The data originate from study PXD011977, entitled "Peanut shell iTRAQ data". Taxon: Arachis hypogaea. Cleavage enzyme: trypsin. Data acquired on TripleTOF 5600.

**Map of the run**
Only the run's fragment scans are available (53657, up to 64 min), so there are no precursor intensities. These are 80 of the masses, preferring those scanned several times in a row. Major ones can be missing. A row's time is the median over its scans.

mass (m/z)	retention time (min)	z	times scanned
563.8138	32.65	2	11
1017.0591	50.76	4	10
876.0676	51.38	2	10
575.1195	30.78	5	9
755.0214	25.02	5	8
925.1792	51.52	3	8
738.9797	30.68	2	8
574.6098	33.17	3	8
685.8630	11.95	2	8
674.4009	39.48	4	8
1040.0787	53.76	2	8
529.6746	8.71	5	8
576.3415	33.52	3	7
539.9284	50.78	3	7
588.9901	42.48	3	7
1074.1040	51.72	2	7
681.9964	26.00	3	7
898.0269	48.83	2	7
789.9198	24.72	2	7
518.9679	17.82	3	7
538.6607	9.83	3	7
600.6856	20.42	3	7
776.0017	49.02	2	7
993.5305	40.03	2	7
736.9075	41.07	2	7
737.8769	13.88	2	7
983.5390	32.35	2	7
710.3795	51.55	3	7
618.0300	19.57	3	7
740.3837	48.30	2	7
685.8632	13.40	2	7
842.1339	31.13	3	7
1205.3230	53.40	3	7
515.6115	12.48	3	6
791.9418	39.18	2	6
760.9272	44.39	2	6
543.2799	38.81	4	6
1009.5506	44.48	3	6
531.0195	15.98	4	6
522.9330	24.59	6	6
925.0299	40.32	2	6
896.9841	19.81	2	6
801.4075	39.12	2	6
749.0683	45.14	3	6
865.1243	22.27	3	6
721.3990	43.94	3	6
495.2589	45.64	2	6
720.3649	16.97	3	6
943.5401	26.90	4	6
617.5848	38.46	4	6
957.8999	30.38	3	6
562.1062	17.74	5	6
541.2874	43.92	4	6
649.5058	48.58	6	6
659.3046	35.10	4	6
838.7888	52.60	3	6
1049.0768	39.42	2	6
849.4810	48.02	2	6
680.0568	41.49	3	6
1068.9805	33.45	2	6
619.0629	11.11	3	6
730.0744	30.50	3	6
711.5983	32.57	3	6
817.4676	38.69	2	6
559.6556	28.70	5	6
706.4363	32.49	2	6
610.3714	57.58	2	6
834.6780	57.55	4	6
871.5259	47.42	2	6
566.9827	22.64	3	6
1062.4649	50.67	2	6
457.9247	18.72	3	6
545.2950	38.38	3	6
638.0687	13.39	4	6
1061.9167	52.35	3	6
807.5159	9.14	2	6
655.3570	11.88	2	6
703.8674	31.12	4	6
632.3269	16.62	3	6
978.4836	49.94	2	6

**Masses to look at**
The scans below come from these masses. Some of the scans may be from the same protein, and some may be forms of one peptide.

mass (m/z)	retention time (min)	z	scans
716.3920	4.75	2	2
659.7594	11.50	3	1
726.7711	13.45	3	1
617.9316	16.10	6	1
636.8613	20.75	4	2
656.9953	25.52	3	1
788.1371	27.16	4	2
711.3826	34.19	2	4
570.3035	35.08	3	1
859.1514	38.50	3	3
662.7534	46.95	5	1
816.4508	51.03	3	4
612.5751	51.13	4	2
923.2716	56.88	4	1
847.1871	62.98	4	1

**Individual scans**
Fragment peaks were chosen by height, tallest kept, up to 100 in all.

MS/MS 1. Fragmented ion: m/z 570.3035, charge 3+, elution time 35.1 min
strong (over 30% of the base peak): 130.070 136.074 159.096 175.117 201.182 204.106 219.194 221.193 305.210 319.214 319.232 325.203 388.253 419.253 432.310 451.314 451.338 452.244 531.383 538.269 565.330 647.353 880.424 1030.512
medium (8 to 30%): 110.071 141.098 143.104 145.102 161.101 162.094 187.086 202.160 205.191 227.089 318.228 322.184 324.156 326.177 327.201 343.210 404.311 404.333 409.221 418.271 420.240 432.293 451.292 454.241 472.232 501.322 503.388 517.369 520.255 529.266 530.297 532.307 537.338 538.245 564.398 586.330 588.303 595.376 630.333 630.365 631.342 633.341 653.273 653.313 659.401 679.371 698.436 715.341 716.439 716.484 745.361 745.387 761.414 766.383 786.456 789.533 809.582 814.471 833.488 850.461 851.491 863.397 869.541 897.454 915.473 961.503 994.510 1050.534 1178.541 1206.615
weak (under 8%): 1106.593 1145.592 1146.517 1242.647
Leading candidate: (+304.21)-M(+15.99)LIDGIDTWAPR isolated at M+1
Match confidence: very strong, 99%
From: arginine--tRNA ligase (Ahy_B07g087421, A0A444YC37)
Peak labels: 175.117: y1, 343.210: y3, 630.333: y5, 745.361: y6, 915.473: y8, 1030.512: y9, 452.244: b1, 565.330: b2, 850.461: b5, 326.177: y3-NH3, 897.454: y8-H2O, 537.338: a2, 305.210: whole tag, 631.342: y5 isotope

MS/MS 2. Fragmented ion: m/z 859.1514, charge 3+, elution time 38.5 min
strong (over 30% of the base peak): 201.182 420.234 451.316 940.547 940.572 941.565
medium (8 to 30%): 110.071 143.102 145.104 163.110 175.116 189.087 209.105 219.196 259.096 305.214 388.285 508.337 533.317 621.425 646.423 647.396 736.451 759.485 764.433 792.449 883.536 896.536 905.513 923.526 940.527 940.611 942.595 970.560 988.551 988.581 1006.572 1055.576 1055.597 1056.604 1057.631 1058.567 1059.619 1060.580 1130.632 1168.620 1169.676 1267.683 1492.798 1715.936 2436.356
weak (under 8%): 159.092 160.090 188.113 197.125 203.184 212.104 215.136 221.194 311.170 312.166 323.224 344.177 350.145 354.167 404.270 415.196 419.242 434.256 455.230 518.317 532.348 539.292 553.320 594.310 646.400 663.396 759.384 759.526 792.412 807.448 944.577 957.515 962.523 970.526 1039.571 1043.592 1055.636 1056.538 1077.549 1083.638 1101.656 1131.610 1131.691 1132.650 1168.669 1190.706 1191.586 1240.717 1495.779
Leading candidate: K(+304.21)TEEITLAGNMLSFDIGK(+304.21)
Match confidence: very strong, 98%
From: Leucine-rich repeat-containing N-terminal plant-type domain-containing protein (Ahy_A03g010486, A0A445DM99)
Peak labels: 451.316: y1, 508.337: y2, 621.425: y3, 736.451: y4, 883.536: y5, 970.560: y6, 1083.638: y7, 663.396: b3, 792.449: b4, 905.513: b5, 1006.572: b6, 1190.706: b8, 1492.798: b11, 533.317: y7-H2O++, 988.551: b6-H2O, 1101.656: b7-H2O, 305.214: whole tag

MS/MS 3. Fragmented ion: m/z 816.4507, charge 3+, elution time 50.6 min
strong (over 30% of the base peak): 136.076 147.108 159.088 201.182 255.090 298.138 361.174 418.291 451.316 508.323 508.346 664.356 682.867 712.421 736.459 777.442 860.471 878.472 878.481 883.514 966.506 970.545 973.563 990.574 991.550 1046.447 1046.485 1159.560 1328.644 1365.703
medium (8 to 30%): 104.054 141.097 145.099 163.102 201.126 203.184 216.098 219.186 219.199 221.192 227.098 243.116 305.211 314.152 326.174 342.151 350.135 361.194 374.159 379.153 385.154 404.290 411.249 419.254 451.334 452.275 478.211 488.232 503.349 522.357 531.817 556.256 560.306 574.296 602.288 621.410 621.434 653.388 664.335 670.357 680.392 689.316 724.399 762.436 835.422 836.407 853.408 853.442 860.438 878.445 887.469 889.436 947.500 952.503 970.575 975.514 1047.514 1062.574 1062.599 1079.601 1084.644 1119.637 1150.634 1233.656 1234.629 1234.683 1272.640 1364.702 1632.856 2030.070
Relative to scan 2, the neutral mass is about 128.10 Da lighter. The peaks in common include that scan's y1, y2, y3, y4 and y6. Shifted by that mass: that scan's b4 to 664.335 (b3 here), b6 to 878.481 (b5 here), b8 to 1062.599 (b7 here), b11 to 1364.702 (b10 here).
Leading candidate: (+304.21)-TEEITLAGNMLSFDIGK(+304.21)
Match confidence: very strong, 99%
From: Leucine-rich repeat-containing N-terminal plant-type domain-containing protein (Ahy_A03g010486, A0A445DM99)
Peak labels: 451.316: y1, 508.346: y2, 621.434: y3, 736.459: y4, 883.514: y5, 970.545: y6, 664.335: b3, 777.442: b4, 878.481: b5, 991.550: b6, 1062.599: b7, 1119.637: b8, 1233.656: b9, 1364.702: b10, 860.471: b5-H2O, 973.563: b6-H2O, 350.135: internal SFD, 104.054: immonium M, 305.211: whole tag

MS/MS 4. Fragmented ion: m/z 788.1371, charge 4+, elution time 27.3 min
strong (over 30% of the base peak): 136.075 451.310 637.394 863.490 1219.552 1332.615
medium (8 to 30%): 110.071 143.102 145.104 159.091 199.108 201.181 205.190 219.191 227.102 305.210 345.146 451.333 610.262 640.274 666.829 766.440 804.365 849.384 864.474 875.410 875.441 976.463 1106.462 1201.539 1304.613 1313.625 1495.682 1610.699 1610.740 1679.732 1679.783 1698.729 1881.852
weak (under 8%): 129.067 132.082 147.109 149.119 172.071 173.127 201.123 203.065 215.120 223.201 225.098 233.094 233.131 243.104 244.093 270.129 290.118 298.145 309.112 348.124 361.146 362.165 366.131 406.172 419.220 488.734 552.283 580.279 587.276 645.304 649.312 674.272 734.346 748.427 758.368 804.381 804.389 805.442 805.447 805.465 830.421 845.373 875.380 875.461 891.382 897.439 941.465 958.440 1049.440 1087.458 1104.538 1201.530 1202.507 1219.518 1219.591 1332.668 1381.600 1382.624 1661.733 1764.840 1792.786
Leading candidate: IGGTNHSHATQDLYDSIAAGNYPEWK(+304.21)
Match confidence: very strong, 99%
From: Catalase (Ahy_A08g037744, A0A445BRP0)
Peak labels: 451.310: y1, 637.394: y2, 766.440: y3, 863.490: y4, 580.279: b6, 804.381: b8, 875.410: b9, 976.463: b10, 488.734: b10++, 1104.538: b11, 1219.552: b12, 1332.615: b13, 666.829: b13++, 1495.682: b14, 1610.699: b15, 849.384: b16++, 1881.852: b18, 748.427: y3-H2O, 649.312: b7-H2O, 958.440: b10-H2O, 1201.530: b12-H2O, 1202.507: b12-NH3, 1679.732: b16-H2O, 129.067: internal AG, 172.071: internal GN, 173.127: internal SI-CO, 199.108: internal PE-CO, 201.123: internal SI, 203.065: internal DS, 225.098: internal HS, 227.102: internal PE, 244.093: internal QD, 366.131: internal YDS, 406.172: internal AGNY, 110.071: immonium H, 136.075: immonium Y, 159.091: immonium W, 305.210: whole tag

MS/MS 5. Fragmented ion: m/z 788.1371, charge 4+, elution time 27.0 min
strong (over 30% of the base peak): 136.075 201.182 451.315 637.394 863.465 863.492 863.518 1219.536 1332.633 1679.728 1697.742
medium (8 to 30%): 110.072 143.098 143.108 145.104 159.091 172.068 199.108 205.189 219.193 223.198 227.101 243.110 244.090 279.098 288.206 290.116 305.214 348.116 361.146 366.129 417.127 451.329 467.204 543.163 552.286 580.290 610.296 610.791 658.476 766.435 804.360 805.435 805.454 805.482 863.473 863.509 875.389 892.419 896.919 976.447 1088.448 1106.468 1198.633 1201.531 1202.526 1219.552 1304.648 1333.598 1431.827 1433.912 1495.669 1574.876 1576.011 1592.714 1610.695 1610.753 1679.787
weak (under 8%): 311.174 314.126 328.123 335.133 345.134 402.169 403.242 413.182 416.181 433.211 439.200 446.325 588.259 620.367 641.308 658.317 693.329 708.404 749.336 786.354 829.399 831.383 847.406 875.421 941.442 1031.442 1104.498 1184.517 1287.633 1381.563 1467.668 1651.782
The same precursor as scan 4 and at about the same time. Recurring here: scan 4's b12, b13, b14, b15, y1, y2, y3 and y4.
Leading candidate: IGGTNHSHATQDLYDSIAAGNYPEWK(+304.21)
Match confidence: very strong, 99%
From: Catalase (Ahy_A08g037744, A0A445BRP0)
Peak labels: 451.315: y1, 637.394: y2, 766.435: y3, 863.492: y4, 580.290: b6, 804.360: b8, 875.421: b9, 976.447: b10, 1104.498: b11, 1219.552: b12, 1332.633: b13, 1495.669: b14, 1610.695: b15, 1697.742: b16, 941.442: b18++, 620.367: y2-NH3, 311.174: b4-H2O, 786.354: b8-H2O, 1201.531: b12-H2O, 1202.526: b12-NH3, 658.317: b13-NH3++, 1592.714: b15-H2O, 1679.728: b16-H2O, 896.919: b17-H2O++, 552.286: a6, 847.406: a9, 199.108: internal PE-CO, 227.101: internal PE, 244.090: internal QD, 279.098: internal YD, 335.133: internal GNY, 348.116: internal YDS-H2O, 366.129: internal YDS, 413.182: internal PEW, 110.072: immonium H, 136.075: immonium Y, 159.091: immonium W

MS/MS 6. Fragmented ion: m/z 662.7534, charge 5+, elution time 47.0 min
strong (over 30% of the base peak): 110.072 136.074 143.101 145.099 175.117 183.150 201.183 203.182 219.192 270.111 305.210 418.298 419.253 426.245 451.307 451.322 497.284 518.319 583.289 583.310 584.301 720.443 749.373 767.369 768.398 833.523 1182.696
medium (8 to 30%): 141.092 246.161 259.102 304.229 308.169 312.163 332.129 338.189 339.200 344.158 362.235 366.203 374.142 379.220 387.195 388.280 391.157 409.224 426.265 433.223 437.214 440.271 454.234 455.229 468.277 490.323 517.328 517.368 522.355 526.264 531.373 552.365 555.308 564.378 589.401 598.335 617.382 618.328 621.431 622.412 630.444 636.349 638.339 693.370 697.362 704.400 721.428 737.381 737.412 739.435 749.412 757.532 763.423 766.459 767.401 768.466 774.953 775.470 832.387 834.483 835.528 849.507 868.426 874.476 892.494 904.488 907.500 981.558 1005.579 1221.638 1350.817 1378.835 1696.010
Leading candidate: (+304.21)-NVVTGEVSDLSVNGLFFAIGHEPATK(+304.21)
Match confidence: strong, 90%
From: Thioredoxin reductase (Ahy_Scaffold1g107240, A0A444WV29)
Peak labels: 451.322: y1, 552.365: y2, 720.443: y4, 849.507: y5, 419.253: b1, 518.319: b2, 617.382: b3, 775.470: b5, 904.488: b6, 490.323: a2, 589.401: a3, 110.072: immonium H, 305.210: whole tag

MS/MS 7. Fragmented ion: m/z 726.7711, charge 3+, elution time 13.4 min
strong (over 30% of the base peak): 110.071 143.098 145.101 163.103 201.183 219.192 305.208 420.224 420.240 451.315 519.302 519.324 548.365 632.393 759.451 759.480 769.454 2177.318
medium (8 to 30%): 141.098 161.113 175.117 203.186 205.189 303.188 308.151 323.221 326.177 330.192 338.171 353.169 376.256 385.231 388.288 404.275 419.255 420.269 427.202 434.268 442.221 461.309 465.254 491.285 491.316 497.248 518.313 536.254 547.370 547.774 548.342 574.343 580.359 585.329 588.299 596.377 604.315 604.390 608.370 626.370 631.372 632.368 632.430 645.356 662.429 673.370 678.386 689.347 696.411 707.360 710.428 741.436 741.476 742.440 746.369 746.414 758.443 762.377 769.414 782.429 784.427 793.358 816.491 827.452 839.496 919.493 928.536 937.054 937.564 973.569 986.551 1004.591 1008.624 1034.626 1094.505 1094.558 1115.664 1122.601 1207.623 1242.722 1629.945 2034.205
Leading candidate: (+304.21)-DVIHAFK(+304.21)PNPK(+304.21)
Match confidence: very strong, 99%
From: Catalase (Ahy_A08g037744, A0A445BRP0)
Peak labels: 451.315: y1, 548.365: y2, 759.480: y4, 596.377: y5++, 420.240: b1, 519.302: b2, 632.393: b3, 769.454: b4, 385.231: b4++, 710.428: b7++, 742.440: y4-NH3, 491.316: a2, 604.390: a3, 110.071: immonium H

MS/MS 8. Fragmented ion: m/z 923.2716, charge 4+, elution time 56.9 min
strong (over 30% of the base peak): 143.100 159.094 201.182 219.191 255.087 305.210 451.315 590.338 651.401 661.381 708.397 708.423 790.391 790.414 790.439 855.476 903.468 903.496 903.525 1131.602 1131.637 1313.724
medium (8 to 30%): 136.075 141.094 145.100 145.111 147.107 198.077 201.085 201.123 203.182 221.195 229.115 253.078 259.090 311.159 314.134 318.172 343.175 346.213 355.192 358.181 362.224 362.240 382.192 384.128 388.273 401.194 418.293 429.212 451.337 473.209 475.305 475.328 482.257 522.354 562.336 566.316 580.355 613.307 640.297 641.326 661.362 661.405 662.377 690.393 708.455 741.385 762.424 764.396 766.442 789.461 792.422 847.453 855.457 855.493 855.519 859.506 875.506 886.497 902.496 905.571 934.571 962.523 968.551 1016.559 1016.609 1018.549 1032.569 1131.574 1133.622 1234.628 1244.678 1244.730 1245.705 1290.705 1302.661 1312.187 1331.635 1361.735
Leading candidate: (+304.21)-GLDAELLDLSWNK(+304.21)LEGDGSVLFGAEK(+304.21) isolated at M+1
Match confidence: moderate, 75%
Next best: (+304.21)-GLDAELLDLSWN(+0.98)K(+304.21)LEGDGSVLFGAEK(+304.21) (very weak, 25%)
From: Leucine-rich repeat-containing N-terminal plant-type domain-containing protein (Ahy_A03g010486, A0A445DM99)
Peak labels for the leading candidate: 451.315: y1, 580.355: y2, 651.401: y3, 708.423: y4, 855.493: y5, 362.240: b1, 590.338: b3, 661.381: b4, 790.414: b5, 903.496: b6, 1016.609: b7, 1131.637: b8, 1032.569: b13++, 1313.724: b10-H2O, 762.424: a5, 159.094: immonium W, 305.210: whole tag

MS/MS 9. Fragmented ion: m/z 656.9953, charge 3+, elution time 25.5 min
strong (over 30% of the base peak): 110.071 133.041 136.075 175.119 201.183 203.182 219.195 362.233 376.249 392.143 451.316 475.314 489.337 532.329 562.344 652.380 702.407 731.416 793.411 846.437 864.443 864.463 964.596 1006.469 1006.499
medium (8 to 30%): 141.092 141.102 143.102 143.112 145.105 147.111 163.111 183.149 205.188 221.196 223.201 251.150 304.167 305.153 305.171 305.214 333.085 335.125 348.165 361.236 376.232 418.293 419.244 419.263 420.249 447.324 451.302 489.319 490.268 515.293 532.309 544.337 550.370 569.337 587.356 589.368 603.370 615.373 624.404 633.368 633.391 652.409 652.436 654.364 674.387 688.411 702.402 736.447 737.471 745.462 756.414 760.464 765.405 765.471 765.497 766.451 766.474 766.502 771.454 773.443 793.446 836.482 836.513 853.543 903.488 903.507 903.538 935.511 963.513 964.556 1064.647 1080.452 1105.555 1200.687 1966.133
Leading candidate: (+304.21)-GISAC(+57.02)AVC(+57.02)DGAAPIFR
Match confidence: very strong, 99%
From: Thioredoxin reductase (Ahy_Scaffold1g107240, A0A444WV29)
Peak labels: 175.119: y1, 532.329: y4, 603.370: y5, 674.387: y6, 731.416: y7, 846.437: y8, 1006.469: y9, 1105.555: y10, 362.233: b1, 475.314: b2, 562.344: b3, 633.391: b4, 793.411: b5, 864.463: b6, 963.513: b7, 305.153: y2-NH3, 515.293: y4-NH3, 544.337: b3-H2O, 615.373: b4-H2O, 447.324: a2, 333.085: internal C(+57.02)DG, 133.041: immonium C(cam)

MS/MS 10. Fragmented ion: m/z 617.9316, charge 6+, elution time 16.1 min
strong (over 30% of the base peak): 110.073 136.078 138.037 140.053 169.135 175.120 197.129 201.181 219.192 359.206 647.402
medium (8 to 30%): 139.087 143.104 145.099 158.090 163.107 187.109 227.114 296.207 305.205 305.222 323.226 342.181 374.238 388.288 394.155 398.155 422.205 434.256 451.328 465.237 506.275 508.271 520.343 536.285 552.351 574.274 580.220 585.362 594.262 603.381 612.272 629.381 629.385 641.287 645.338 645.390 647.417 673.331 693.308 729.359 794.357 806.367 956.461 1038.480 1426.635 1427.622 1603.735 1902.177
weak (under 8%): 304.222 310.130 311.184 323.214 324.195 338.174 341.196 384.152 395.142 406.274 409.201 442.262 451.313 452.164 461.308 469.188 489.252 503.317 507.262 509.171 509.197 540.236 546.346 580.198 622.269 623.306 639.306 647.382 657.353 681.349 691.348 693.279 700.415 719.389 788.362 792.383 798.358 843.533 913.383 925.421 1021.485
Leading candidate: (+304.21)-C(+57.02)AHHNNHHDGFMNFMHRDEEVNYFPSR
Match confidence: strong, 90%
From: Catalase (Ahy_A08g037744, A0A445BRP0)
Peak labels: 175.120: y1, 359.206: y3, 506.275: y4, 465.237: b1, 536.285: b2, 673.331: b3, 1038.480: b6, 1427.622: b9, 158.090: y1-NH3, 341.196: y3-H2O, 342.181: y3-NH3, 489.252: y4-NH3, 792.383: b4-H2O, 645.338: a3, 540.236: internal MHRD, 110.073: immonium H, 136.078: immonium Y

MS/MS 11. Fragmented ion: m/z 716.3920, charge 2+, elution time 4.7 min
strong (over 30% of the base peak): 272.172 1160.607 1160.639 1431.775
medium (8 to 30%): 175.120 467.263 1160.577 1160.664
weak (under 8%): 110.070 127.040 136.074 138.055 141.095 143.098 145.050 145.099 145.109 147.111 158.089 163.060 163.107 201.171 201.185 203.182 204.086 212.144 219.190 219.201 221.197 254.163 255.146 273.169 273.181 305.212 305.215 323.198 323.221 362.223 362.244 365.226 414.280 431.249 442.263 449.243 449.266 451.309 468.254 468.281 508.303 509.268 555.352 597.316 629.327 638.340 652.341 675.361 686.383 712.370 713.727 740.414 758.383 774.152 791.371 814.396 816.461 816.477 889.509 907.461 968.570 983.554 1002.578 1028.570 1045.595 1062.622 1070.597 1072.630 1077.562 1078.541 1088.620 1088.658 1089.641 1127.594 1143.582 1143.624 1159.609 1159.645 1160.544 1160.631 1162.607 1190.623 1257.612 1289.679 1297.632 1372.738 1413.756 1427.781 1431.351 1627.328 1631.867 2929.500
Leading candidate: (+304.21)-GSPETIRDPR
Match confidence: moderate, 70%
Next best: (+304.21)-GSPETLRDPR (very weak, 30%)
From: Catalase (Ahy_A08g037744, A0A445BRP0)
Peak labels for the leading candidate: 175.120: y1, 272.172: y2, 449.266: b2, 675.361: b4, 889.509: b6, 1045.595: b7, 1160.631: b8, 254.163: y2-H2O, 255.146: y2-NH3, 740.414: y6-NH3, 431.249: b2-H2O, 1028.570: b7-NH3, 1143.582: b8-NH3, 305.215: whole tag

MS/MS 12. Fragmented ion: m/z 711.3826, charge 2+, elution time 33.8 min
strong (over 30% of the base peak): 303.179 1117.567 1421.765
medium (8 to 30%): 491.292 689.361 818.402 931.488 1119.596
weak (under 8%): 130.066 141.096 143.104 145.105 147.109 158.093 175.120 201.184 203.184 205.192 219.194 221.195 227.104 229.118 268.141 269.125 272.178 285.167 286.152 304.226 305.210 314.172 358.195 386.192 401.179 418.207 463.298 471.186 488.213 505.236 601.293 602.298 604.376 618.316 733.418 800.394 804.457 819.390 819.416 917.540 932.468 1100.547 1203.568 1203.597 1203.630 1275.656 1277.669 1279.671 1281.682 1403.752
Leading candidate: (+304.21)-WIEALSDQR
Match confidence: very strong, 99%
From: Catalase (Ahy_A08g037744, A0A445BRP0)
Peak labels: 175.120: y1, 303.179: y2, 418.207: y3, 505.236: y4, 618.316: y5, 689.361: y6, 818.402: y7, 931.488: y8, 491.292: b1, 604.376: b2, 733.418: b3, 804.457: b4, 917.540: b5, 1119.596: b7, 158.093: y1-NH3, 285.167: y2-H2O, 286.152: y2-NH3, 401.179: y3-NH3, 488.213: y4-NH3, 601.293: y5-NH3, 800.394: y7-H2O, 463.298: a1, 1421.765: prec, 314.172: internal IEA, 305.210: whole tag

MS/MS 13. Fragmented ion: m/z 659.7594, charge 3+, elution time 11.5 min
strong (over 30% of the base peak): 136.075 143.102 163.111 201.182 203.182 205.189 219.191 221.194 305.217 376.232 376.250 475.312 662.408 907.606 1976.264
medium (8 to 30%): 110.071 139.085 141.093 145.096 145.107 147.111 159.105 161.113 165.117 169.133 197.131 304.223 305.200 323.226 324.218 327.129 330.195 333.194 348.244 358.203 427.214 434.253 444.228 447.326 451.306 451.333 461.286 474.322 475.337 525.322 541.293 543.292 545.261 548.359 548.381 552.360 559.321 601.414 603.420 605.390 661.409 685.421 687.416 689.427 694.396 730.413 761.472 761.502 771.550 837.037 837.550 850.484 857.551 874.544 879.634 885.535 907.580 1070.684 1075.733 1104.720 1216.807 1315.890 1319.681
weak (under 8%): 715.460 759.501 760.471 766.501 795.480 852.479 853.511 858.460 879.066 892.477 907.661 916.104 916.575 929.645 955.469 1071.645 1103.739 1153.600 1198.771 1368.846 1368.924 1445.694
Leading candidate: (+304.21)-AVK(+304.21)PVLVGGPK(+304.21)
Match confidence: weak, 50%
Next best: (+304.21)-AVK(+304.21)PVIVGGPK(+304.21) (weak, 50%)
From: pyruvate decarboxylase (Ahy_A02g006660, A0A445EAD5)
Peak labels for the leading candidate: 548.381: y2, 605.390: y3, 662.408: y4, 761.472: y5, 874.544: y6, 1070.684: y8, 376.250: b1, 475.312: b2, 907.606: b3, 1103.739: b5, 552.360: b5++, 1216.807: b6, 1315.890: b7, 715.460: b9++, 857.551: y6-NH3, 447.326: a2, 879.634: a3, 1075.733: a5

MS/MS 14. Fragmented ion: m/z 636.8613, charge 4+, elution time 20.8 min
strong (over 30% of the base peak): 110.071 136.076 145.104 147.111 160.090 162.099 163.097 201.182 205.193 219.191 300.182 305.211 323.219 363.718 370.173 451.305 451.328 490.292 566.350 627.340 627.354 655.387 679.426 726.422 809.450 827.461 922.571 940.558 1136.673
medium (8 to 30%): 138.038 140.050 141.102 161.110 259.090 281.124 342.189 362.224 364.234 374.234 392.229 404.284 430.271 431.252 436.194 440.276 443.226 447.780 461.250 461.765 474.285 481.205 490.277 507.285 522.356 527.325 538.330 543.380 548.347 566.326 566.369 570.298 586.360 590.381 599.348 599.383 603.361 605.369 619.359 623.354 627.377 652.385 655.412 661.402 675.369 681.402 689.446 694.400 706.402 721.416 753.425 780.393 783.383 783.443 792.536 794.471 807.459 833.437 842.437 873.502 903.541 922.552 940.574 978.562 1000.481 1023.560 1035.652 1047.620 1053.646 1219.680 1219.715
Leading candidate: (+304.21)-GQHVTILTTPSNAQLLDK(+304.21)
Match confidence: strong, 90%
From: Glycosyltransferase (Ahy_A03g011357, A0A445DQH5)
Peak labels: 566.350: y2, 679.426: y3, 490.292: b2, 627.354: b3, 726.422: b4, 363.718: b4++, 827.461: b5, 940.558: b6, 1053.646: b7, 527.325: b7++, 903.541: y5-NH3, 809.450: b5-H2O, 922.552: b6-H2O, 461.765: b6-H2O++, 1136.673: b8-H2O, 619.359: b9-H2O++, 599.348: a3, 370.173: internal PSNA, 110.071: immonium H

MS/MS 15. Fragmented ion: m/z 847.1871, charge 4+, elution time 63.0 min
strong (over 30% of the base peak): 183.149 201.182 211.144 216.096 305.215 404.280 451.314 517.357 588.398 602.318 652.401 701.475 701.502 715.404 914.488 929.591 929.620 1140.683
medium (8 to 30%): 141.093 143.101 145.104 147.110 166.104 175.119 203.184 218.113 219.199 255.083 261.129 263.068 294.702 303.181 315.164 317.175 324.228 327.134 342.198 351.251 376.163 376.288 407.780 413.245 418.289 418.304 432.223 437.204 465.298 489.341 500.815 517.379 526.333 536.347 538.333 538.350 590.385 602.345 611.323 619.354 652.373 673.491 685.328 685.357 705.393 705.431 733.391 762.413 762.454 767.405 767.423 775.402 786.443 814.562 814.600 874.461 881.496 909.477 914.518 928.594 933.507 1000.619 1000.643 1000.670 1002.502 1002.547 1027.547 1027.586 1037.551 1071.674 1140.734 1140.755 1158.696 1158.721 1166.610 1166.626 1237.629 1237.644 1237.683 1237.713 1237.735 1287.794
Leading candidate: (+304.21)-LATDGFQEAIDM(+15.99)LESLTLDSEAIGLEQR
Match confidence: strong, 90%
From: RING-type domain-containing protein (Ahy_B10g106212, A0A444XA30)
Peak labels: 175.119: y1, 303.181: y2, 432.223: y3, 602.318: y5, 715.404: y6, 786.443: y7, 1002.502: y9, 418.304: b1, 489.341: b2, 590.385: b3, 1037.551: b7, 1166.610: b8, 1237.629: b9, 305.215: whole tag
Probable second peptide in the scan: (+304.21)-VIALLDAASFPILFDNSK(+304.21), 3+, precursor 848.17. Ions: 538.350: y2, 767.423: y4, 914.488: y5, 1071.674: b8, 1158.696: b9, 1237.713: y8

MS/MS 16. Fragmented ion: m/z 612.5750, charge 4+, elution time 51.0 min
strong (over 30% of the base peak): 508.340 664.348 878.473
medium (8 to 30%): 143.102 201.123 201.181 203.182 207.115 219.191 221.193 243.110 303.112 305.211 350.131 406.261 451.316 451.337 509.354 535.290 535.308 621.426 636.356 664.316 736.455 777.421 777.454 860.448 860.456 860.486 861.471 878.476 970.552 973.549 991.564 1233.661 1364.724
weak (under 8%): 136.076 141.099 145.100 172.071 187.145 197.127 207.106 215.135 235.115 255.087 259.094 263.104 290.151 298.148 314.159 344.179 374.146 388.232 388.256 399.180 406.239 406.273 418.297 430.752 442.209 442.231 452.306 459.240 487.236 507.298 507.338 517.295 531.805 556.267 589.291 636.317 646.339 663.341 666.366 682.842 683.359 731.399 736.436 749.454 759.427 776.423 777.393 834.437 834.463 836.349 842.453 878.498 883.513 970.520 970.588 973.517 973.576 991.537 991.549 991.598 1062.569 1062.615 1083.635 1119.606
The same neutral mass as scan 3, in a different charge state and at about the same time. Shared peaks include that scan's b9, b10, y1, y2, y3, y4, y5 and y6.
Leading candidate: (+304.21)-TEEITLAGNMLSFDIGK(+304.21)
Match confidence: very strong, 99%
From: Leucine-rich repeat-containing N-terminal plant-type domain-containing protein (Ahy_A03g010486, A0A445DM99)
Peak labels: 451.316: y1, 508.340: y2, 621.426: y3, 736.455: y4, 883.513: y5, 970.552: y6, 1083.635: y7, 406.261: b1, 535.308: b2, 664.348: b3, 777.421: b4, 878.476: b5, 991.564: b6, 1062.615: b7, 1119.606: b8, 1233.661: b9, 1364.724: b10, 776.423: y12-H2O++, 517.295: b2-H2O, 646.339: b3-H2O, 759.427: b4-H2O, 860.456: b5-H2O, 973.549: b6-H2O, 507.298: a2, 636.356: a3, 172.071: internal GN, 201.123: internal LS, 243.110: internal AGN, 259.094: internal EE, 263.104: internal FD, 303.112: internal GNM, 344.179: internal EIT, 305.211: whole tag

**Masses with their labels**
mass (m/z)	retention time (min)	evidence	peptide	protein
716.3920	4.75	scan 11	(+304.21)-GSPETIRDPR (I or L uncertain)	Catalase (A0A445BRP0)
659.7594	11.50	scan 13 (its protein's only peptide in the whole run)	(+304.21)-AVK(+304.21)PVLVGGPK(+304.21) (I or L uncertain)	pyruvate decarboxylase (A0A445EAD5) (rests on one peptide)
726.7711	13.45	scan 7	(+304.21)-DVIHAFK(+304.21)PNPK(+304.21)	Catalase (A0A445BRP0)
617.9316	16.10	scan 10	(+304.21)-C(+57.02)AHHNNHHDGFMNFMHRDEEVNYFPSR	Catalase (A0A445BRP0)
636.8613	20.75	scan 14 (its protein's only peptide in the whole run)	(+304.21)-GQHVTILTTPSNAQLLDK(+304.21)	Glycosyltransferase (A0A445DQH5) (rests on one peptide)
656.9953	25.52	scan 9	(+304.21)-GISAC(+57.02)AVC(+57.02)DGAAPIFR	Thioredoxin reductase (A0A444WV29)
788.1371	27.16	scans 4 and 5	IGGTNHSHATQDLYDSIAAGNYPEWK(+304.21)	Catalase (A0A445BRP0)
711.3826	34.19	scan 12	(+304.21)-WIEALSDQR	Catalase (A0A445BRP0)
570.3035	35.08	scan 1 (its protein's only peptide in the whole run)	(+304.21)-M(+15.99)LIDGIDTWAPR isolated at M+1	arginine--tRNA ligase (A0A444YC37) (rests on one peptide)
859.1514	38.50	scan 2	K(+304.21)TEEITLAGNMLSFDIGK(+304.21)	Leucine-rich repeat-containing N-terminal plant-type domain-containing protein (A0A445DM99)
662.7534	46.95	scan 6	(+304.21)-NVVTGEVSDLSVNGLFFAIGHEPATK(+304.21)	Thioredoxin reductase (A0A444WV29)
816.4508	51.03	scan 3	(+304.21)-TEEITLAGNMLSFDIGK(+304.21)	Leucine-rich repeat-containing N-terminal plant-type domain-containing protein (A0A445DM99)
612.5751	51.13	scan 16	(+304.21)-TEEITLAGNMLSFDIGK(+304.21)	Leucine-rich repeat-containing N-terminal plant-type domain-containing protein (A0A445DM99)
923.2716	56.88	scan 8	(+304.21)-GLDAELLDLSWNK(+304.21)LEGDGSVLFGAEK(+304.21) isolated at M+1 (uncertain)	Leucine-rich repeat-containing N-terminal plant-type domain-containing protein (A0A445DM99)
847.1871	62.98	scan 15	(+304.21)-LATDGFQEAIDM(+15.99)LESLTLDSEAIGLEQR	RING-type domain-containing protein (A0A444XA30)

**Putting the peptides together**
- Scans 2, 3, 8 and 16: 3 peptides of Leucine-rich repeat-containing N-terminal plant-type domain-containing protein (Ahy_A03g010486, A0A445DM99). These scans cover residues 222-265 of its 342 residues.
- Scans 4, 5, 7, 10, 11 and 12: 5 peptides of Catalase (Ahy_A08g037744, A0A445BRP0). These scans cover residues 111-120, 153-163, 243-268, 369-395 and 449-457 of its 491 residues.
- Scans 6 and 9: 2 peptides of Thioredoxin reductase (Ahy_Scaffold1g107240, A0A444WV29). These scans cover residues 180-195 and 274-299 of its 370 residues.